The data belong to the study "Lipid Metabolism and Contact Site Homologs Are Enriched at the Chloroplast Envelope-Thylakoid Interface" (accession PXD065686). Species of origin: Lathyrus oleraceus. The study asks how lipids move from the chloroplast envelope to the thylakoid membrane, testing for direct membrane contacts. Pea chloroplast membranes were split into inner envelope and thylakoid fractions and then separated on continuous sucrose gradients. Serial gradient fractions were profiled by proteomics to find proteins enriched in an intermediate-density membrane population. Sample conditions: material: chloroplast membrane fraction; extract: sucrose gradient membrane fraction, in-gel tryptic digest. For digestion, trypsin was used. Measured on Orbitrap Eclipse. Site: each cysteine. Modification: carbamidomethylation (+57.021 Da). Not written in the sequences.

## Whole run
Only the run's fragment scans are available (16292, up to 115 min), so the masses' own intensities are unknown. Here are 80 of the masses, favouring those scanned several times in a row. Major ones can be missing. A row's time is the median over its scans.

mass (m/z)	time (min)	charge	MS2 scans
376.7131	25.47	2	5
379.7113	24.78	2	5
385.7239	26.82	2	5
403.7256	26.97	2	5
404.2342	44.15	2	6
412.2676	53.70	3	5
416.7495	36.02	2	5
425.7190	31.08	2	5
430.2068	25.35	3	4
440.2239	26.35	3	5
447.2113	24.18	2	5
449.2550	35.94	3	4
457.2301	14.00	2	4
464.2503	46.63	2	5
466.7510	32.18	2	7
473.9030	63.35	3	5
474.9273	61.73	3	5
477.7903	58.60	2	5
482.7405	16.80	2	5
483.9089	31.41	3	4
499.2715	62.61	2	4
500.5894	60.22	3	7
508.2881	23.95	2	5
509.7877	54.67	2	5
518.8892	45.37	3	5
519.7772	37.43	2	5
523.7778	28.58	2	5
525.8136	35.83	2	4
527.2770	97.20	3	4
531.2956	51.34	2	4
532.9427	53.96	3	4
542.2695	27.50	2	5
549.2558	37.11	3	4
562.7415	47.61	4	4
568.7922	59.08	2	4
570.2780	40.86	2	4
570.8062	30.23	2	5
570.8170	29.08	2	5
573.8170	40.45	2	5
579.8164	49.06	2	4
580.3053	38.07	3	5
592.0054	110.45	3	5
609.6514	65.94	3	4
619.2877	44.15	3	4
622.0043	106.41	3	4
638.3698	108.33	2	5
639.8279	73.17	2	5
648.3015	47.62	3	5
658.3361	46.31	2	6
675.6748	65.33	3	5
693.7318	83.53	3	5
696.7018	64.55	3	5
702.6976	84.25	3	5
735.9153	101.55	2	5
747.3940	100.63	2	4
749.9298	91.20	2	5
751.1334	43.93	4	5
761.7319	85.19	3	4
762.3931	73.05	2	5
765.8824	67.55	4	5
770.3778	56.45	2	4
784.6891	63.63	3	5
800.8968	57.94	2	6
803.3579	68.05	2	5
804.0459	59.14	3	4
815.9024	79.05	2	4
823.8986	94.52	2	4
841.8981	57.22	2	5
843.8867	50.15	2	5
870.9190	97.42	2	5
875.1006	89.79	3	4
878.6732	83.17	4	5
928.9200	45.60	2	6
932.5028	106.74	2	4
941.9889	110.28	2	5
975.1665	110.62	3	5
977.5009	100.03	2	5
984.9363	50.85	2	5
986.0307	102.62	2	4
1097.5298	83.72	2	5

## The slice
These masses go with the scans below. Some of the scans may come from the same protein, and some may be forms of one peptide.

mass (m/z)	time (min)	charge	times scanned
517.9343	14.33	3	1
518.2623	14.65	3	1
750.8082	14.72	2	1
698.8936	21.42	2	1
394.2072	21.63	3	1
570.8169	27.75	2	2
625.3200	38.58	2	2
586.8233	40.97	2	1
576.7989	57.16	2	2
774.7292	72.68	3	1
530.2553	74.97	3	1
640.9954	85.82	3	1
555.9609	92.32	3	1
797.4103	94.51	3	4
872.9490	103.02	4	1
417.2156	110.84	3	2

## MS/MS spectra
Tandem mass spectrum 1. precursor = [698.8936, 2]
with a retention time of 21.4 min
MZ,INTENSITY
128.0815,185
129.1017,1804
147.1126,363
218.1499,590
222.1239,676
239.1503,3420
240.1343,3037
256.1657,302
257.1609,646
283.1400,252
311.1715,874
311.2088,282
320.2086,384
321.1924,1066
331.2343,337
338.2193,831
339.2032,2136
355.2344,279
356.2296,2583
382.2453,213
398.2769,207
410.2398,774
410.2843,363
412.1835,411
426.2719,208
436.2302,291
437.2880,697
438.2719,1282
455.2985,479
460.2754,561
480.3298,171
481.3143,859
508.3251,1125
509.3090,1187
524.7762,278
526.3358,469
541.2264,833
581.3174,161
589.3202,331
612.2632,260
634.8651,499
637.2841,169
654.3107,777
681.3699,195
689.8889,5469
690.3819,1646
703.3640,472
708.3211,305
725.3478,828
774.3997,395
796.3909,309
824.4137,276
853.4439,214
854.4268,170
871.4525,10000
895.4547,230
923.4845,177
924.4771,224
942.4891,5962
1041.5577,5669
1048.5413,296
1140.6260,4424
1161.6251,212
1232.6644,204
Match: QKVVAPANEELAK, 99%
Ions assigned:
129.1017	y1-H2O
147.1126	y1
218.1499	y2
239.1503	b2-H2O
240.1343	b2-NH3
257.1609	b2
283.1400	int. PAN
331.2343	y3
338.2193	b3-H2O
339.2032	b3-NH3
356.2296	b3
398.2769	int. KVVA
412.1835	int. PANE
436.2302	y8^2+
437.2880	b4-H2O
438.2719	b4-NH3
455.2985	b4
460.2754	y4
508.3251	b5-H2O
509.3090	b5-NH3
524.7762	b10-H2O^2+
526.3358	b5
541.2264	int. PANEE
581.3174	b11-H2O^2+
589.3202	y5
634.8651	y12^2+
654.3107	int. PANEEL
689.8889	prec-H2O^2+
690.3819	prec-NH3^2+
703.3640	y6
774.3997	y7
853.4439	y8-H2O
854.4268	y8-NH3
871.4525	y8
924.4771	y9-H2O
942.4891	y9
1041.5577	y10
1048.5413	b10-H2O
1140.6260	y11
1161.6251	b11-H2O
1232.6644	b12-H2O

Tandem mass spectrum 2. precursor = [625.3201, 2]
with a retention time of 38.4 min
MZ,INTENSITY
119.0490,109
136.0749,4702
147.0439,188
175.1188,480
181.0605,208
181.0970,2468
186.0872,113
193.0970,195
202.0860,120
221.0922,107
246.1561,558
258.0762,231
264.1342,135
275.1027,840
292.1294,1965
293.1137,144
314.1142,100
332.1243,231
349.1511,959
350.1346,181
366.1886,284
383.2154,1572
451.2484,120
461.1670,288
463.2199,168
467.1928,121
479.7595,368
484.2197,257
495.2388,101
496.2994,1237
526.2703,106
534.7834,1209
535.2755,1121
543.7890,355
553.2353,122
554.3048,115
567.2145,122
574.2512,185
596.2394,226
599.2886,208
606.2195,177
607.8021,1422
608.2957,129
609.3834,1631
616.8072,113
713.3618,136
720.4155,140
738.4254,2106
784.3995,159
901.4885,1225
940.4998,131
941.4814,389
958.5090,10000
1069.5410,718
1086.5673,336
Match: YQGYELIHAR, 99%
Ions assigned:
136.0749	immonium Y
175.1188	y1
186.0872	int. QG
193.0970	int. GY-CO
221.0922	int. GY
246.1561	y2
264.1342	a2
275.1027	b2-NH3
292.1294	b2
293.1137	int. YE
332.1243	b3-NH3
349.1511	b3
350.1346	int. GYE
366.1886	y3-NH3
383.2154	y3
451.2484	y7^2+
463.2199	int. GYEL
479.7595	y8^2+
496.2994	y4
534.7834	y9-H2O^2+
535.2755	y9-NH3^2+
543.7890	y9^2+
609.3834	y5
616.8072	prec-NH3^2+
720.4155	y6-H2O
738.4254	y6
901.4885	y7
940.4998	y8-H2O
941.4814	y8-NH3
958.5090	y8
1069.5410	y9-NH3
1086.5673	y9

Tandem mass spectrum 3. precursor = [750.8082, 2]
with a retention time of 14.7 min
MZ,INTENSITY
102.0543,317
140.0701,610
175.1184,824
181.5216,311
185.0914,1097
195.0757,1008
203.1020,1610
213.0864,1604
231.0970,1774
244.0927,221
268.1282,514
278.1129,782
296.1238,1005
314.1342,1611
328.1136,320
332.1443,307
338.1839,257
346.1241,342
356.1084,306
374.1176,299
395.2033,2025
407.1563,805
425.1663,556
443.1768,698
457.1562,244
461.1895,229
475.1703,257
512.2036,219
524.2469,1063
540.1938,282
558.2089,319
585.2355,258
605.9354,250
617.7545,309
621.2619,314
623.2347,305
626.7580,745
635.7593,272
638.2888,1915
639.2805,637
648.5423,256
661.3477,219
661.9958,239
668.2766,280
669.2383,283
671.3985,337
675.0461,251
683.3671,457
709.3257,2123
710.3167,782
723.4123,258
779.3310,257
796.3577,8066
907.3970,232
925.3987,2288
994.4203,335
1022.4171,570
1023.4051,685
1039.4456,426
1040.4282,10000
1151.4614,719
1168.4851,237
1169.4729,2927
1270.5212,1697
Match: no peptide assigned

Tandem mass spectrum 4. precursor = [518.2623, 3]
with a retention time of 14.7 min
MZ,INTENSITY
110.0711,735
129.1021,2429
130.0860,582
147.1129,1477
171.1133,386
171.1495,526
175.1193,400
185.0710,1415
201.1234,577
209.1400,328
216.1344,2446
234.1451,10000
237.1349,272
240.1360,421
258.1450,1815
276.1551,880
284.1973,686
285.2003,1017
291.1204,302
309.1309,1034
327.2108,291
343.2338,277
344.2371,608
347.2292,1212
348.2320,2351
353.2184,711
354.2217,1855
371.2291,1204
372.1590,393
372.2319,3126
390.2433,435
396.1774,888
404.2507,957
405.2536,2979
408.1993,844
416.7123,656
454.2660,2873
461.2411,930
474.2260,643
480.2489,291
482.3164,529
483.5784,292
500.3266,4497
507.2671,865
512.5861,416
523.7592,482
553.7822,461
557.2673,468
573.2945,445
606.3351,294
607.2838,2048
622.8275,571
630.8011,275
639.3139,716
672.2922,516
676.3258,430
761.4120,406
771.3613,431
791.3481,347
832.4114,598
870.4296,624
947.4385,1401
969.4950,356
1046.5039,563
Match: NGHVVVN[+0.9840]GVERDEK, 99%
Ions assigned:
110.0711	immonium H
129.1021	y1-H2O
130.0860	y1-NH3
147.1129	y1
258.1450	y2-H2O
276.1551	y2
291.1204	b3-H2O
309.1309	b3
408.1993	b4
416.7123	y7^2+
461.2411	y12^3+
474.2260	y8^2+
480.2489	y13^3+
507.2671	b5
512.5861	prec-NH3^3+
523.7592	y9^2+
573.2945	y10^2+
606.3351	b6
622.8275	y11^2+
630.8011	b12-NH3^2+
639.3139	b12^2+
676.3258	y5
832.4114	y7
947.4385	y8
1046.5039	y9

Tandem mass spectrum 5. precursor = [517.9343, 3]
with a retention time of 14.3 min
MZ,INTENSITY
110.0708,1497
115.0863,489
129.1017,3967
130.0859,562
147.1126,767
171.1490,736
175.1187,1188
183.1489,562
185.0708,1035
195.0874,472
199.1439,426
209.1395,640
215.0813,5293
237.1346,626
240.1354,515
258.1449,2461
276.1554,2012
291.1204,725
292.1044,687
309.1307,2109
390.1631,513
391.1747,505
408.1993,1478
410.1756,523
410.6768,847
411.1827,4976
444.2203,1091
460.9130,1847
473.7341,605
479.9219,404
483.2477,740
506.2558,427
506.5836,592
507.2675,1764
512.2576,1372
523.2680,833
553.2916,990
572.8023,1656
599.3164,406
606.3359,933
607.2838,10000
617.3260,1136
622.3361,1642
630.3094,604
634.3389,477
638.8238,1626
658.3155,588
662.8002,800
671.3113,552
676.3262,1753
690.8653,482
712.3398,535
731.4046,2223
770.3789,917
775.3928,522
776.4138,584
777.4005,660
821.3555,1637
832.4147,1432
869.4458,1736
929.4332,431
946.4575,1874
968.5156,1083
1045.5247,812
Relative to scan 4, this peptide measures about 0.98 Da lighter. The peaks in common include scan 4's b3, b4, b5, b6, y1, y2, y5 and y7. Shifted by that mass, divided by the ion's charge: scan 4's b12^2+ to 638.8238, y8 to 946.4575, y8^2+ to 473.7341, y9 to 1045.5247, y9^2+ to 523.2680.
Match: NGHVVVNGVERDEK, 99%
Ions assigned:
110.0708	immonium H
129.1017	y1-H2O
130.0859	y1-NH3
147.1126	y1
258.1449	y2-H2O
276.1554	y2
291.1204	b3-H2O
292.1044	b3-NH3
309.1307	b3
408.1993	b4
460.9130	y12^3+
473.7341	y8^2+
479.9219	y13^3+
507.2675	b5
512.2576	prec-NH3^3+
523.2680	y9^2+
572.8023	y10^2+
606.3359	b6
622.3361	y11^2+
630.3094	b12-NH3^2+
638.8238	b12^2+
658.3155	y5-H2O
676.3262	y5
690.8653	y12^2+
775.3928	y6
777.4005	b8
832.4147	y7
929.4332	y8-NH3
946.4575	y8
1045.5247	y9

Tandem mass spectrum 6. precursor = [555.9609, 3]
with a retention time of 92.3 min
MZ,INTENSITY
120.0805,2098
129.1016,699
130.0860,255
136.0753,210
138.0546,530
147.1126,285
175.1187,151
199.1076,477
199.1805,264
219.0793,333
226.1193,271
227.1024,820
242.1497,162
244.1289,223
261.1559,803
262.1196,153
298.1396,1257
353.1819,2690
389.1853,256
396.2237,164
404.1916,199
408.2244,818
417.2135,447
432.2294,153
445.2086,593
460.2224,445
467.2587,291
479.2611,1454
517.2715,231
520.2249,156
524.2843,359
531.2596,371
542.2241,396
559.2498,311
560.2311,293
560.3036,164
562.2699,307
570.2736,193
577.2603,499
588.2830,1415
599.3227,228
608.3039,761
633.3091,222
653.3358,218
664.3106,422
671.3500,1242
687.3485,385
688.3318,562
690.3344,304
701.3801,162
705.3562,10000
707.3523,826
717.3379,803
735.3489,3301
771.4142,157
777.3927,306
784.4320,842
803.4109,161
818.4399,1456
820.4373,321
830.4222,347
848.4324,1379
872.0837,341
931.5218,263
Match: AM[+15.9949]LGAAGFIIPEAFNK, 99%
Ions assigned:
120.0805	immonium F
129.1016	y1-H2O
130.0860	y1-NH3
147.1126	y1
199.1076	int. PE-CO
219.0793	b2
227.1024	int. PE
242.1497	int. LGA
244.1289	y2-NH3
261.1559	y2
262.1196	int. FN
298.1396	int. PEA
353.1819	y6^2+
389.1853	b4
396.2237	b5-CH4SO
408.2244	y3
432.2294	a5
445.2086	int. PEAF
460.2224	b5
467.2587	b6-CH4SO
479.2611	y4
524.2843	b7-CH4SO
531.2596	b6
559.2498	int. PEAFN
570.2736	b7-H2O
588.2830	b7
608.3039	y5
671.3500	b8-CH4SO
687.3485	y6-H2O
688.3318	y6-NH3
705.3562	y6
707.3523	a8
717.3379	b8-H2O
735.3489	b8
784.4320	b9-CH4SO
818.4399	y7
820.4373	a9
830.4222	b9-H2O
848.4324	b9
931.5218	y8

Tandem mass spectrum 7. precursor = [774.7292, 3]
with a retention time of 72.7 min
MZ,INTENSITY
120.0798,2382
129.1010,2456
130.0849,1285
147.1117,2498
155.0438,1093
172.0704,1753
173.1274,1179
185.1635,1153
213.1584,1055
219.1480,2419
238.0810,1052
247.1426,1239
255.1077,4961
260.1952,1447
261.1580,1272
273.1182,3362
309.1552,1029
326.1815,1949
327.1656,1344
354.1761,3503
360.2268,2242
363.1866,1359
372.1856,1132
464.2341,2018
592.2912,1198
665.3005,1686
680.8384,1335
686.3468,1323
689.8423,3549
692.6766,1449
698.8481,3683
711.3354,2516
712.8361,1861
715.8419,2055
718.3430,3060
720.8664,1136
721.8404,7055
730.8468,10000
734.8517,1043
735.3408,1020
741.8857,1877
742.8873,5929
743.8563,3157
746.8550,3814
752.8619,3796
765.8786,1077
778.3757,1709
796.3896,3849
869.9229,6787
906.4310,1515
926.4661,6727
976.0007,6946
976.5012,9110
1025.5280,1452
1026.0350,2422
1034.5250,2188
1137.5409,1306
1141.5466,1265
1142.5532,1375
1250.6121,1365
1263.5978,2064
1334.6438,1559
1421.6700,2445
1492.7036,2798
Match: GNTVVLFVASANDKQWQTSEK, 99%
Ions assigned:
120.0798	immonium F
129.1010	y1-H2O
130.0849	y1-NH3
147.1117	y1
155.0438	b2-NH3
172.0704	b2
185.1635	int. VL-CO
213.1584	int. VL
219.1480	int. FV-CO
247.1426	int. FV
255.1077	b3-H2O
261.1580	int. LF
273.1182	b3
354.1761	b4-H2O
360.2268	int. VLF
363.1866	y3
372.1856	b4
464.2341	y4
592.2912	y5
711.3354	y12^2+
746.8550	y13^2+
778.3757	y6
796.3896	y14^2+
869.9229	y15^2+
906.4310	y7
926.4661	y16^2+
976.0007	y17^2+
976.5012	y17^2+ 13C
1025.5280	y18^2+
1026.0350	y18^2+ 13C
1034.5250	y8
1263.5978	y10
1334.6438	y11
1421.6700	y12
1492.7036	y13

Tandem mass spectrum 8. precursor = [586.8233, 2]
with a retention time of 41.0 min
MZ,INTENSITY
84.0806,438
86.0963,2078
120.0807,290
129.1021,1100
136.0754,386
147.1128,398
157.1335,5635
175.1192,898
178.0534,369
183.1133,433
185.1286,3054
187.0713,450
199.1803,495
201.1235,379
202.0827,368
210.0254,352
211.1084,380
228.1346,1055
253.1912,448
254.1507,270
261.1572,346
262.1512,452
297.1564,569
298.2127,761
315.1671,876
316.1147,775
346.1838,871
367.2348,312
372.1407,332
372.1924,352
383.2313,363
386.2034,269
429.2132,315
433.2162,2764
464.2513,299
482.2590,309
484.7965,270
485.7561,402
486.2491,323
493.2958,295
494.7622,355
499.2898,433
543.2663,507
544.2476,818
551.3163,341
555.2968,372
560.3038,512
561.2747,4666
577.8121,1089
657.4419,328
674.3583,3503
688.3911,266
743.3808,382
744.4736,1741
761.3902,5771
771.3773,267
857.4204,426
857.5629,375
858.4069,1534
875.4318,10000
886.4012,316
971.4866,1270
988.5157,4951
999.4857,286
Match: ALLNSLQSGNR, 99%
Ions assigned:
86.0963	immonium L/I
157.1335	a2
175.1192	y1
183.1133	int. SL-H2O
185.1286	b2
201.1235	int. SL
202.0827	int. NS
228.1346	int. LN
297.1564	int. LNS-H2O
298.2127	b3
315.1671	int. LNS
346.1838	y3
372.1924	y7-H2O^2+
386.2034	int. LQSG
429.2132	y8-H2O^2+
433.2162	y4
482.2590	b5-NH3
485.7561	y9-H2O^2+
486.2491	y9-NH3^2+
494.7622	y9^2+
499.2898	b5
543.2663	y5-H2O
544.2476	y5-NH3
561.2747	y5
577.8121	prec-H2O^2+
674.3583	y6
743.3808	y7-H2O
761.3902	y7
857.4204	y8-H2O
858.4069	y8-NH3
875.4318	y8
971.4866	y9-NH3
988.5157	y9
Probably mixed in: ADEISQIIRK, 2+, precursor 586.84. Ions: y1 147.1128, b2 187.0713, b3 316.1147, y5 657.4419, y6 744.4736, y7 857.5629

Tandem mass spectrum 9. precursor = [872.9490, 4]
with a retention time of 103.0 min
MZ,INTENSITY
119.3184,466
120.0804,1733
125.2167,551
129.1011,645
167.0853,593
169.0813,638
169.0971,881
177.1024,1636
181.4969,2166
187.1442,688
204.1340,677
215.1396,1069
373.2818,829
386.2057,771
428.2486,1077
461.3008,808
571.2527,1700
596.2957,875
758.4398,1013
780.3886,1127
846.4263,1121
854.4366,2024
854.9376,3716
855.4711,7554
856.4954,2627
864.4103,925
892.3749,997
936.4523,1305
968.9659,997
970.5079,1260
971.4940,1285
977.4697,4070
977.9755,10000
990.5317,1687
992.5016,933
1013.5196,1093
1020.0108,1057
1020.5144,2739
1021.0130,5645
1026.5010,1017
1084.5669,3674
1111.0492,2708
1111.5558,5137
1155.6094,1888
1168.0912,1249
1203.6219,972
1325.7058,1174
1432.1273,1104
Match: ITNGLDLEDKFHPGGPFDPLGLANDPDQAAILK, 90%
Ions assigned:
120.0804	immonium F
129.1011	y1-H2O
187.1442	y3^2+
215.1396	b2
373.2818	y3
386.2057	b4
428.2486	y8^2+
571.2527	int. PGGPFD
758.4398	y7
846.4263	b16^2+
968.9659	b18-NH3^2+
977.4697	b18^2+
1084.5669	y10
1111.0492	b21^2+
1111.5558	b21^2+ 13C
1155.6094	y11
1325.7058	y13

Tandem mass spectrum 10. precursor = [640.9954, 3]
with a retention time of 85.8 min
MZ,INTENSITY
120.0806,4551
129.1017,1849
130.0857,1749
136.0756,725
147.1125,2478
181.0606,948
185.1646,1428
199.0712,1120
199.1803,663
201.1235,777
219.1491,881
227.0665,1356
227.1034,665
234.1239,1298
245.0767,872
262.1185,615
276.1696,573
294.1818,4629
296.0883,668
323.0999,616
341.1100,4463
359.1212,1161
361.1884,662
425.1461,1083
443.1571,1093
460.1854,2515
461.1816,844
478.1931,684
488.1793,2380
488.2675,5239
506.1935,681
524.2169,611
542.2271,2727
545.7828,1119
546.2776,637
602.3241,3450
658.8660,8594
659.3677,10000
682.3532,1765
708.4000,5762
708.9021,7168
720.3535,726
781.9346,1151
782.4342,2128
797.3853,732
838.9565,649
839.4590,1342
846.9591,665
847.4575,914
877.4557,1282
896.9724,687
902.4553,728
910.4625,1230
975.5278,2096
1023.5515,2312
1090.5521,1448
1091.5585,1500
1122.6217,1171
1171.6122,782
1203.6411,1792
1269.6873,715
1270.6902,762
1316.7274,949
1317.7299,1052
Match: unassigned

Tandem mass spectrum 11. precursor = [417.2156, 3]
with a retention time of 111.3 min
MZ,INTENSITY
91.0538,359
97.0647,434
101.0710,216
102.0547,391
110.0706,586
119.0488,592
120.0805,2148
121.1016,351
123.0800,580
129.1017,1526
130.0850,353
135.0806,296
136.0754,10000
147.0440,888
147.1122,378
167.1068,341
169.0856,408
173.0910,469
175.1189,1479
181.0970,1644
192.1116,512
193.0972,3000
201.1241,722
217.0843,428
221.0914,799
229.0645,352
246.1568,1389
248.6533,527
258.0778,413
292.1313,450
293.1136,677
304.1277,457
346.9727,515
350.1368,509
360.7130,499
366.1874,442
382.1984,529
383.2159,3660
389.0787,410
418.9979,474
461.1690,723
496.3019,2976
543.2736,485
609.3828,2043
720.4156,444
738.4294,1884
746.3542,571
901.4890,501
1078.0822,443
Same neutral mass as scan 2, at another charge, but 73 min later. Shared peaks include scan 2's b2, y1, y2, y3, y4, y5, y6 and y7.
Match: YQGYELIHAR, 99%
Ions assigned:
101.0710	immonium Q
102.0547	immonium E
110.0706	immonium H
136.0754	immonium Y
175.1189	y1
192.1116	y3^2+
193.0972	int. GY-CO
221.0914	int. GY
246.1568	y2
248.6533	y4^2+
292.1313	b2
293.1136	int. YE
350.1368	int. GYE
360.7130	y6-H2O^2+
366.1874	y3-NH3
383.2159	y3
496.3019	y4
609.3828	y5
720.4156	y6-H2O
738.4294	y6
901.4890	y7

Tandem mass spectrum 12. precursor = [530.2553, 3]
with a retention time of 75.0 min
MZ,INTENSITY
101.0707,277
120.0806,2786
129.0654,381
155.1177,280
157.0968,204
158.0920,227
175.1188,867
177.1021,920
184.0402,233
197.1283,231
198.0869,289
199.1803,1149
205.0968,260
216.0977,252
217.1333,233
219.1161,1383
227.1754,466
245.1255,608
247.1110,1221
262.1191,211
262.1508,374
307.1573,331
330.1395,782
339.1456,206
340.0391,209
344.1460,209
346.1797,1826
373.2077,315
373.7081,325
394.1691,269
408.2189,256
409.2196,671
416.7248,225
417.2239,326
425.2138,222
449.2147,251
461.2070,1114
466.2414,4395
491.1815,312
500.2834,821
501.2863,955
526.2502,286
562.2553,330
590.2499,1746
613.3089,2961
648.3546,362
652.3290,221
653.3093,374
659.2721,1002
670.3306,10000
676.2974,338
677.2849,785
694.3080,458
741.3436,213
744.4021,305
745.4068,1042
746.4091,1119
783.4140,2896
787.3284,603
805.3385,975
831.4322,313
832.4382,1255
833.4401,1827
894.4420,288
Match: none found
A peptide near this m/z would explain some peaks: M[+15.9949]VVDESQLGFGFSR, 3+, precursor 529.92. Ions: y1 175.1188, b2 247.1110, y2 262.1508, b3 346.1797, y3 409.2196, b4 461.2070, y4 466.2414, b5 590.2499, y5 613.3089, y6 670.3306, b6 677.2849, y7 783.4140, b7 805.3385

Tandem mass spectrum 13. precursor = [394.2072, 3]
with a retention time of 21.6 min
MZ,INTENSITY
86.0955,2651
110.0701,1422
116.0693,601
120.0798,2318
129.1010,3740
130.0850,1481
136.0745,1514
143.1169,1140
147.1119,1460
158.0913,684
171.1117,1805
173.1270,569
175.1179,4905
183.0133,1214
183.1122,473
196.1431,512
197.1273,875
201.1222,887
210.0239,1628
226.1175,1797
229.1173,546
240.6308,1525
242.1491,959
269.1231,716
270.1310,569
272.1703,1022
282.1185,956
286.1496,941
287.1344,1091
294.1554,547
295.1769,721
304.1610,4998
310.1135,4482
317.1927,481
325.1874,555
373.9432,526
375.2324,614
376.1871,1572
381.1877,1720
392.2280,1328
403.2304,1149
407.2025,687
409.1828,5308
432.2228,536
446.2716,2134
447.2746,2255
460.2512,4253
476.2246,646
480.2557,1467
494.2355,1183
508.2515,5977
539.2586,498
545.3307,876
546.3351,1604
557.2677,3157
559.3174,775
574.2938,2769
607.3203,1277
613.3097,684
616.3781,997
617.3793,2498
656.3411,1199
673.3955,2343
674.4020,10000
Match: N[+0.9840]GHVVVNGVER, 95%
Ions assigned:
110.0701	immonium H
158.0913	y1-NH3
175.1179	y1
201.1222	int. VE-CO
229.1173	int. VE
282.1185	a3
286.1496	y2-H2O
287.1344	y2-NH3
294.1554	int. GHV
304.1610	y2
310.1135	b3
381.1877	a4
403.2304	y3
409.1828	b4
460.2512	y4
480.2557	a5
508.2515	b5
557.2677	y5-NH3
574.2938	y5
607.3203	b6
656.3411	y6-NH3

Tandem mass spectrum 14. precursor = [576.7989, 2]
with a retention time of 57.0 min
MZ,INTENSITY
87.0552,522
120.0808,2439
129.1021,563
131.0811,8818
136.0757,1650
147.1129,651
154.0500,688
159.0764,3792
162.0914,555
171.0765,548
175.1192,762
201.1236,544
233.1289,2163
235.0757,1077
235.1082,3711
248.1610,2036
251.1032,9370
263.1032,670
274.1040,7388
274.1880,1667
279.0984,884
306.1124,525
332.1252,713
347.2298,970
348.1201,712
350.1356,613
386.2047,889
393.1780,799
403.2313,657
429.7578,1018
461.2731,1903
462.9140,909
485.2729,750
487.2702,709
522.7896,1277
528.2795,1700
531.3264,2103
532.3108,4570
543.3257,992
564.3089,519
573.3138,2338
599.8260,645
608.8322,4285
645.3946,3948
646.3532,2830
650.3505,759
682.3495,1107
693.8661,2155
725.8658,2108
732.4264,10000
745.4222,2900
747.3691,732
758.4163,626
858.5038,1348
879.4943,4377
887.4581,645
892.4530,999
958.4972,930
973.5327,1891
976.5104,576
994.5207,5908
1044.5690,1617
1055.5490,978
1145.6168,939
Match: SADFSLANVTK, 99%
Ions assigned:
87.0552	immonium N
120.0808	immonium F
129.1021	y1-H2O
131.0811	a2
147.1129	y1
159.0764	b2
201.1236	int. SL
235.1082	int. FS
248.1610	y2
263.1032	int. DF
274.1040	b3
332.1252	int. DFS-H2O
347.2298	y3
350.1356	int. DFS
386.2047	int. SLAN
461.2731	y4
532.3108	y5
645.3946	y6
732.4264	y7
879.4943	y8
976.5104	y9-H2O
994.5207	y9
Probably mixed in: DYSM[+15.9949]ATADIVDKEVR, 3+, precursor 576.94. Ions: y1 175.1192, y2 274.1880, b2 279.0984, y3 403.2313, y4 531.3264, y5 646.3532, y6 745.4222, y7 858.5038, y8 973.5327, y9 1044.5690, y10 1145.6168

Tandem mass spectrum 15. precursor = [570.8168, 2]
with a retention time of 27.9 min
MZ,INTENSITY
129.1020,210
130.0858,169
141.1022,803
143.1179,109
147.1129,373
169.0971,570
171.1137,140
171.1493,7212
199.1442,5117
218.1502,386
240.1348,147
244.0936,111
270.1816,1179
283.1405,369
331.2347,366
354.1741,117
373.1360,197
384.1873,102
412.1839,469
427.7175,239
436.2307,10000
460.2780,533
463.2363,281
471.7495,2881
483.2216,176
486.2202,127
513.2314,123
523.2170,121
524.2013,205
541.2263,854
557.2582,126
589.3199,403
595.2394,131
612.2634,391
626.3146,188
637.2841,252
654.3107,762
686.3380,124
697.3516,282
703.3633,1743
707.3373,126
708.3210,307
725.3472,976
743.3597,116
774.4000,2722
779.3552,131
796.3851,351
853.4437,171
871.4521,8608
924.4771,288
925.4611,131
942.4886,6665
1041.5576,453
Against scan 1, the neutral mass is about 256.15 Da lighter. Shared peaks include scan 1's y4, y5, y6, y7, y8, y8^2+, y9 and y10. Shifted by that mass: scan 1's b4 to 199.1442 (b2 here), b5 to 270.1816 (b3 here).
Match: VVAPANEELAK, 99%
Ions assigned:
129.1020	y1-H2O
130.0858	y1-NH3
141.1022	int. AP-CO
143.1179	int. VA-CO
147.1129	y1
169.0971	int. AP
171.1137	int. VA
171.1493	a2
199.1442	b2
218.1502	y2
240.1348	int. APA
244.0936	int. NE
270.1816	b3
283.1405	int. PAN
331.2347	y3
373.1360	int. NEE
412.1839	int. PANE
427.7175	y8-NH3^2+
436.2307	y8^2+
460.2780	y4
463.2363	y9-NH3^2+
471.7495	y9^2+
486.2202	int. NEEL
541.2263	int. PANEE
589.3199	y5
654.3107	int. PANEEL
686.3380	y6-NH3
703.3633	y6
774.4000	y7
853.4437	y8-H2O
871.4521	y8
924.4771	y9-H2O
925.4611	y9-NH3
942.4886	y9
1041.5576	y10

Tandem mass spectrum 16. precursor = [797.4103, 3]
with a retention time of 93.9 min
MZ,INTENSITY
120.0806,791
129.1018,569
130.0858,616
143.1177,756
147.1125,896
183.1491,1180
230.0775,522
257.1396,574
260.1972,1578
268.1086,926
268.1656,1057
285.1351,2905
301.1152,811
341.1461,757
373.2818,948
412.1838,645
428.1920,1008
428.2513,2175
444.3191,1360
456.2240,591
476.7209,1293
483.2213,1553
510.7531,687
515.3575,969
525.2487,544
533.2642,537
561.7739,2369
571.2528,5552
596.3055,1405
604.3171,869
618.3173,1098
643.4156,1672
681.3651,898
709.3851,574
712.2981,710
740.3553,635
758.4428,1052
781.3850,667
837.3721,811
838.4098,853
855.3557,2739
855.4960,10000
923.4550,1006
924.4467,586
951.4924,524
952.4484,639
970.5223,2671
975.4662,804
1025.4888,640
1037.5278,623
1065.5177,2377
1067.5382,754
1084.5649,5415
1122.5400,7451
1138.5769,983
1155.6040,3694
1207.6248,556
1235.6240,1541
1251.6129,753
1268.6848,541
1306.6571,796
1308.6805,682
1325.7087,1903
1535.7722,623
Against scan 9, the neutral mass is about 1098.56 Da lighter. Recurring here: scan 9's y3, y7, y8^2+, y10, y11 and y13. Moved by the same mass, divided by the ion's charge: that scan's b18^2+ to 428.1920 (b8^2+ here), b21^2+ to 561.7739 (b11^2+ here).
Match: FHPGGPFDPLGLANDPDQAAILK, 99%
Ions assigned:
120.0806	immonium F
129.1018	y1-H2O
130.0858	y1-NH3
147.1125	y1
230.0775	int. ND
257.1396	a2
260.1972	y2
268.1656	int. PLG
285.1351	b2
301.1152	int. AND
341.1461	int. PDQ
373.2818	y3
412.1838	int. PDQA
428.1920	b8^2+
428.2513	y8^2+
444.3191	y4
456.2240	int. PGGPF
476.7209	b9^2+
483.2213	int. PDQAA
515.3575	y5
533.2642	b10^2+
561.7739	b11^2+
571.2528	int. PGGPFD
596.3055	int. PDQAAI
618.3173	b12^2+
643.4156	y6
740.3553	b7
758.4428	y7
837.3721	b8-H2O
855.4960	y8
970.5223	y9
1037.5278	a10
1065.5177	b10
1067.5382	y10-NH3
1084.5649	y10
1122.5400	b11
1138.5769	y11-NH3
1155.6040	y11
1207.6248	a12
1235.6240	b12
1268.6848	y12
1306.6571	b13
1308.6805	y13-NH3
1325.7087	y13

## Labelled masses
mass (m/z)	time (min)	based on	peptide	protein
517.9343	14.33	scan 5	NGHVVVNGVERDEK	signal peptidase I (A0A9D4ZUE7)
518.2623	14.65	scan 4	NGHVVVN[+0.9840]GVERDEK	signal peptidase I (A0A9D4ZUE7)
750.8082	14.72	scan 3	unknown	-
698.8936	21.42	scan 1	QKVVAPANEELAK	Chlorophyll a-b binding protein, chloroplastic (A0A9D5GXR9)
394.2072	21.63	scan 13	N[+0.9840]GHVVVNGVER	signal peptidase I (A0A9D4ZUE7)
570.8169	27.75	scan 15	VVAPANEELAK	Chlorophyll a-b binding protein, chloroplastic (A0A9D5GXR9)
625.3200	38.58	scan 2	YQGYELIHAR	Chlorophyll a-b binding protein, chloroplastic (A0A9D5GXR9)
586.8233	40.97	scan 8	ALLNSLQSGNR	fructose-bisphosphatase (A0A9D4VLF1)
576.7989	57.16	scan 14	SADFSLANVTK	Thylakoid lumenal 15 kDa protein 1, chloroplastic (A0A9D4WT81)
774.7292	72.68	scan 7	GNTVVLFVASANDKQWQTSEK	PsbP domain-containing protein 6 (A0A9D4XYQ7)
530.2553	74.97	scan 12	unknown	-
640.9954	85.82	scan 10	unknown	-
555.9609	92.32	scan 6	AM[+15.9949]LGAAGFIIPEAFNK	Chlorophyll a-b binding protein, chloroplastic (A0A9D5GXR9)
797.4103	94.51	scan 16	FHPGGPFDPLGLANDPDQAAILK	Chlorophyll a-b binding protein, chloroplastic (A0A9D5GXR9)
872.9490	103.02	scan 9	ITNGLDLEDKFHPGGPFDPLGLANDPDQAAILK	Chlorophyll a-b binding protein, chloroplastic (A0A9D5GXR9)
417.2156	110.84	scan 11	YQGYELIHAR	Chlorophyll a-b binding protein, chloroplastic (A0A9D5GXR9)

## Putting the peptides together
- Scans 1, 2, 6, 9, 11, 15 and 16: 6 peptides of Chlorophyll a-b binding protein, chloroplastic (KIW84_013191, A0A9D5GXR9). These scans cover residues 57-69, 118-127, 129-144 and 198-230 of its 288 residues.
- Scans 4, 5 and 13: 2 peptides of signal peptidase I (KIW84_070406, A0A9D4ZUE7). These scans cover residues 213-226 of its 310 residues.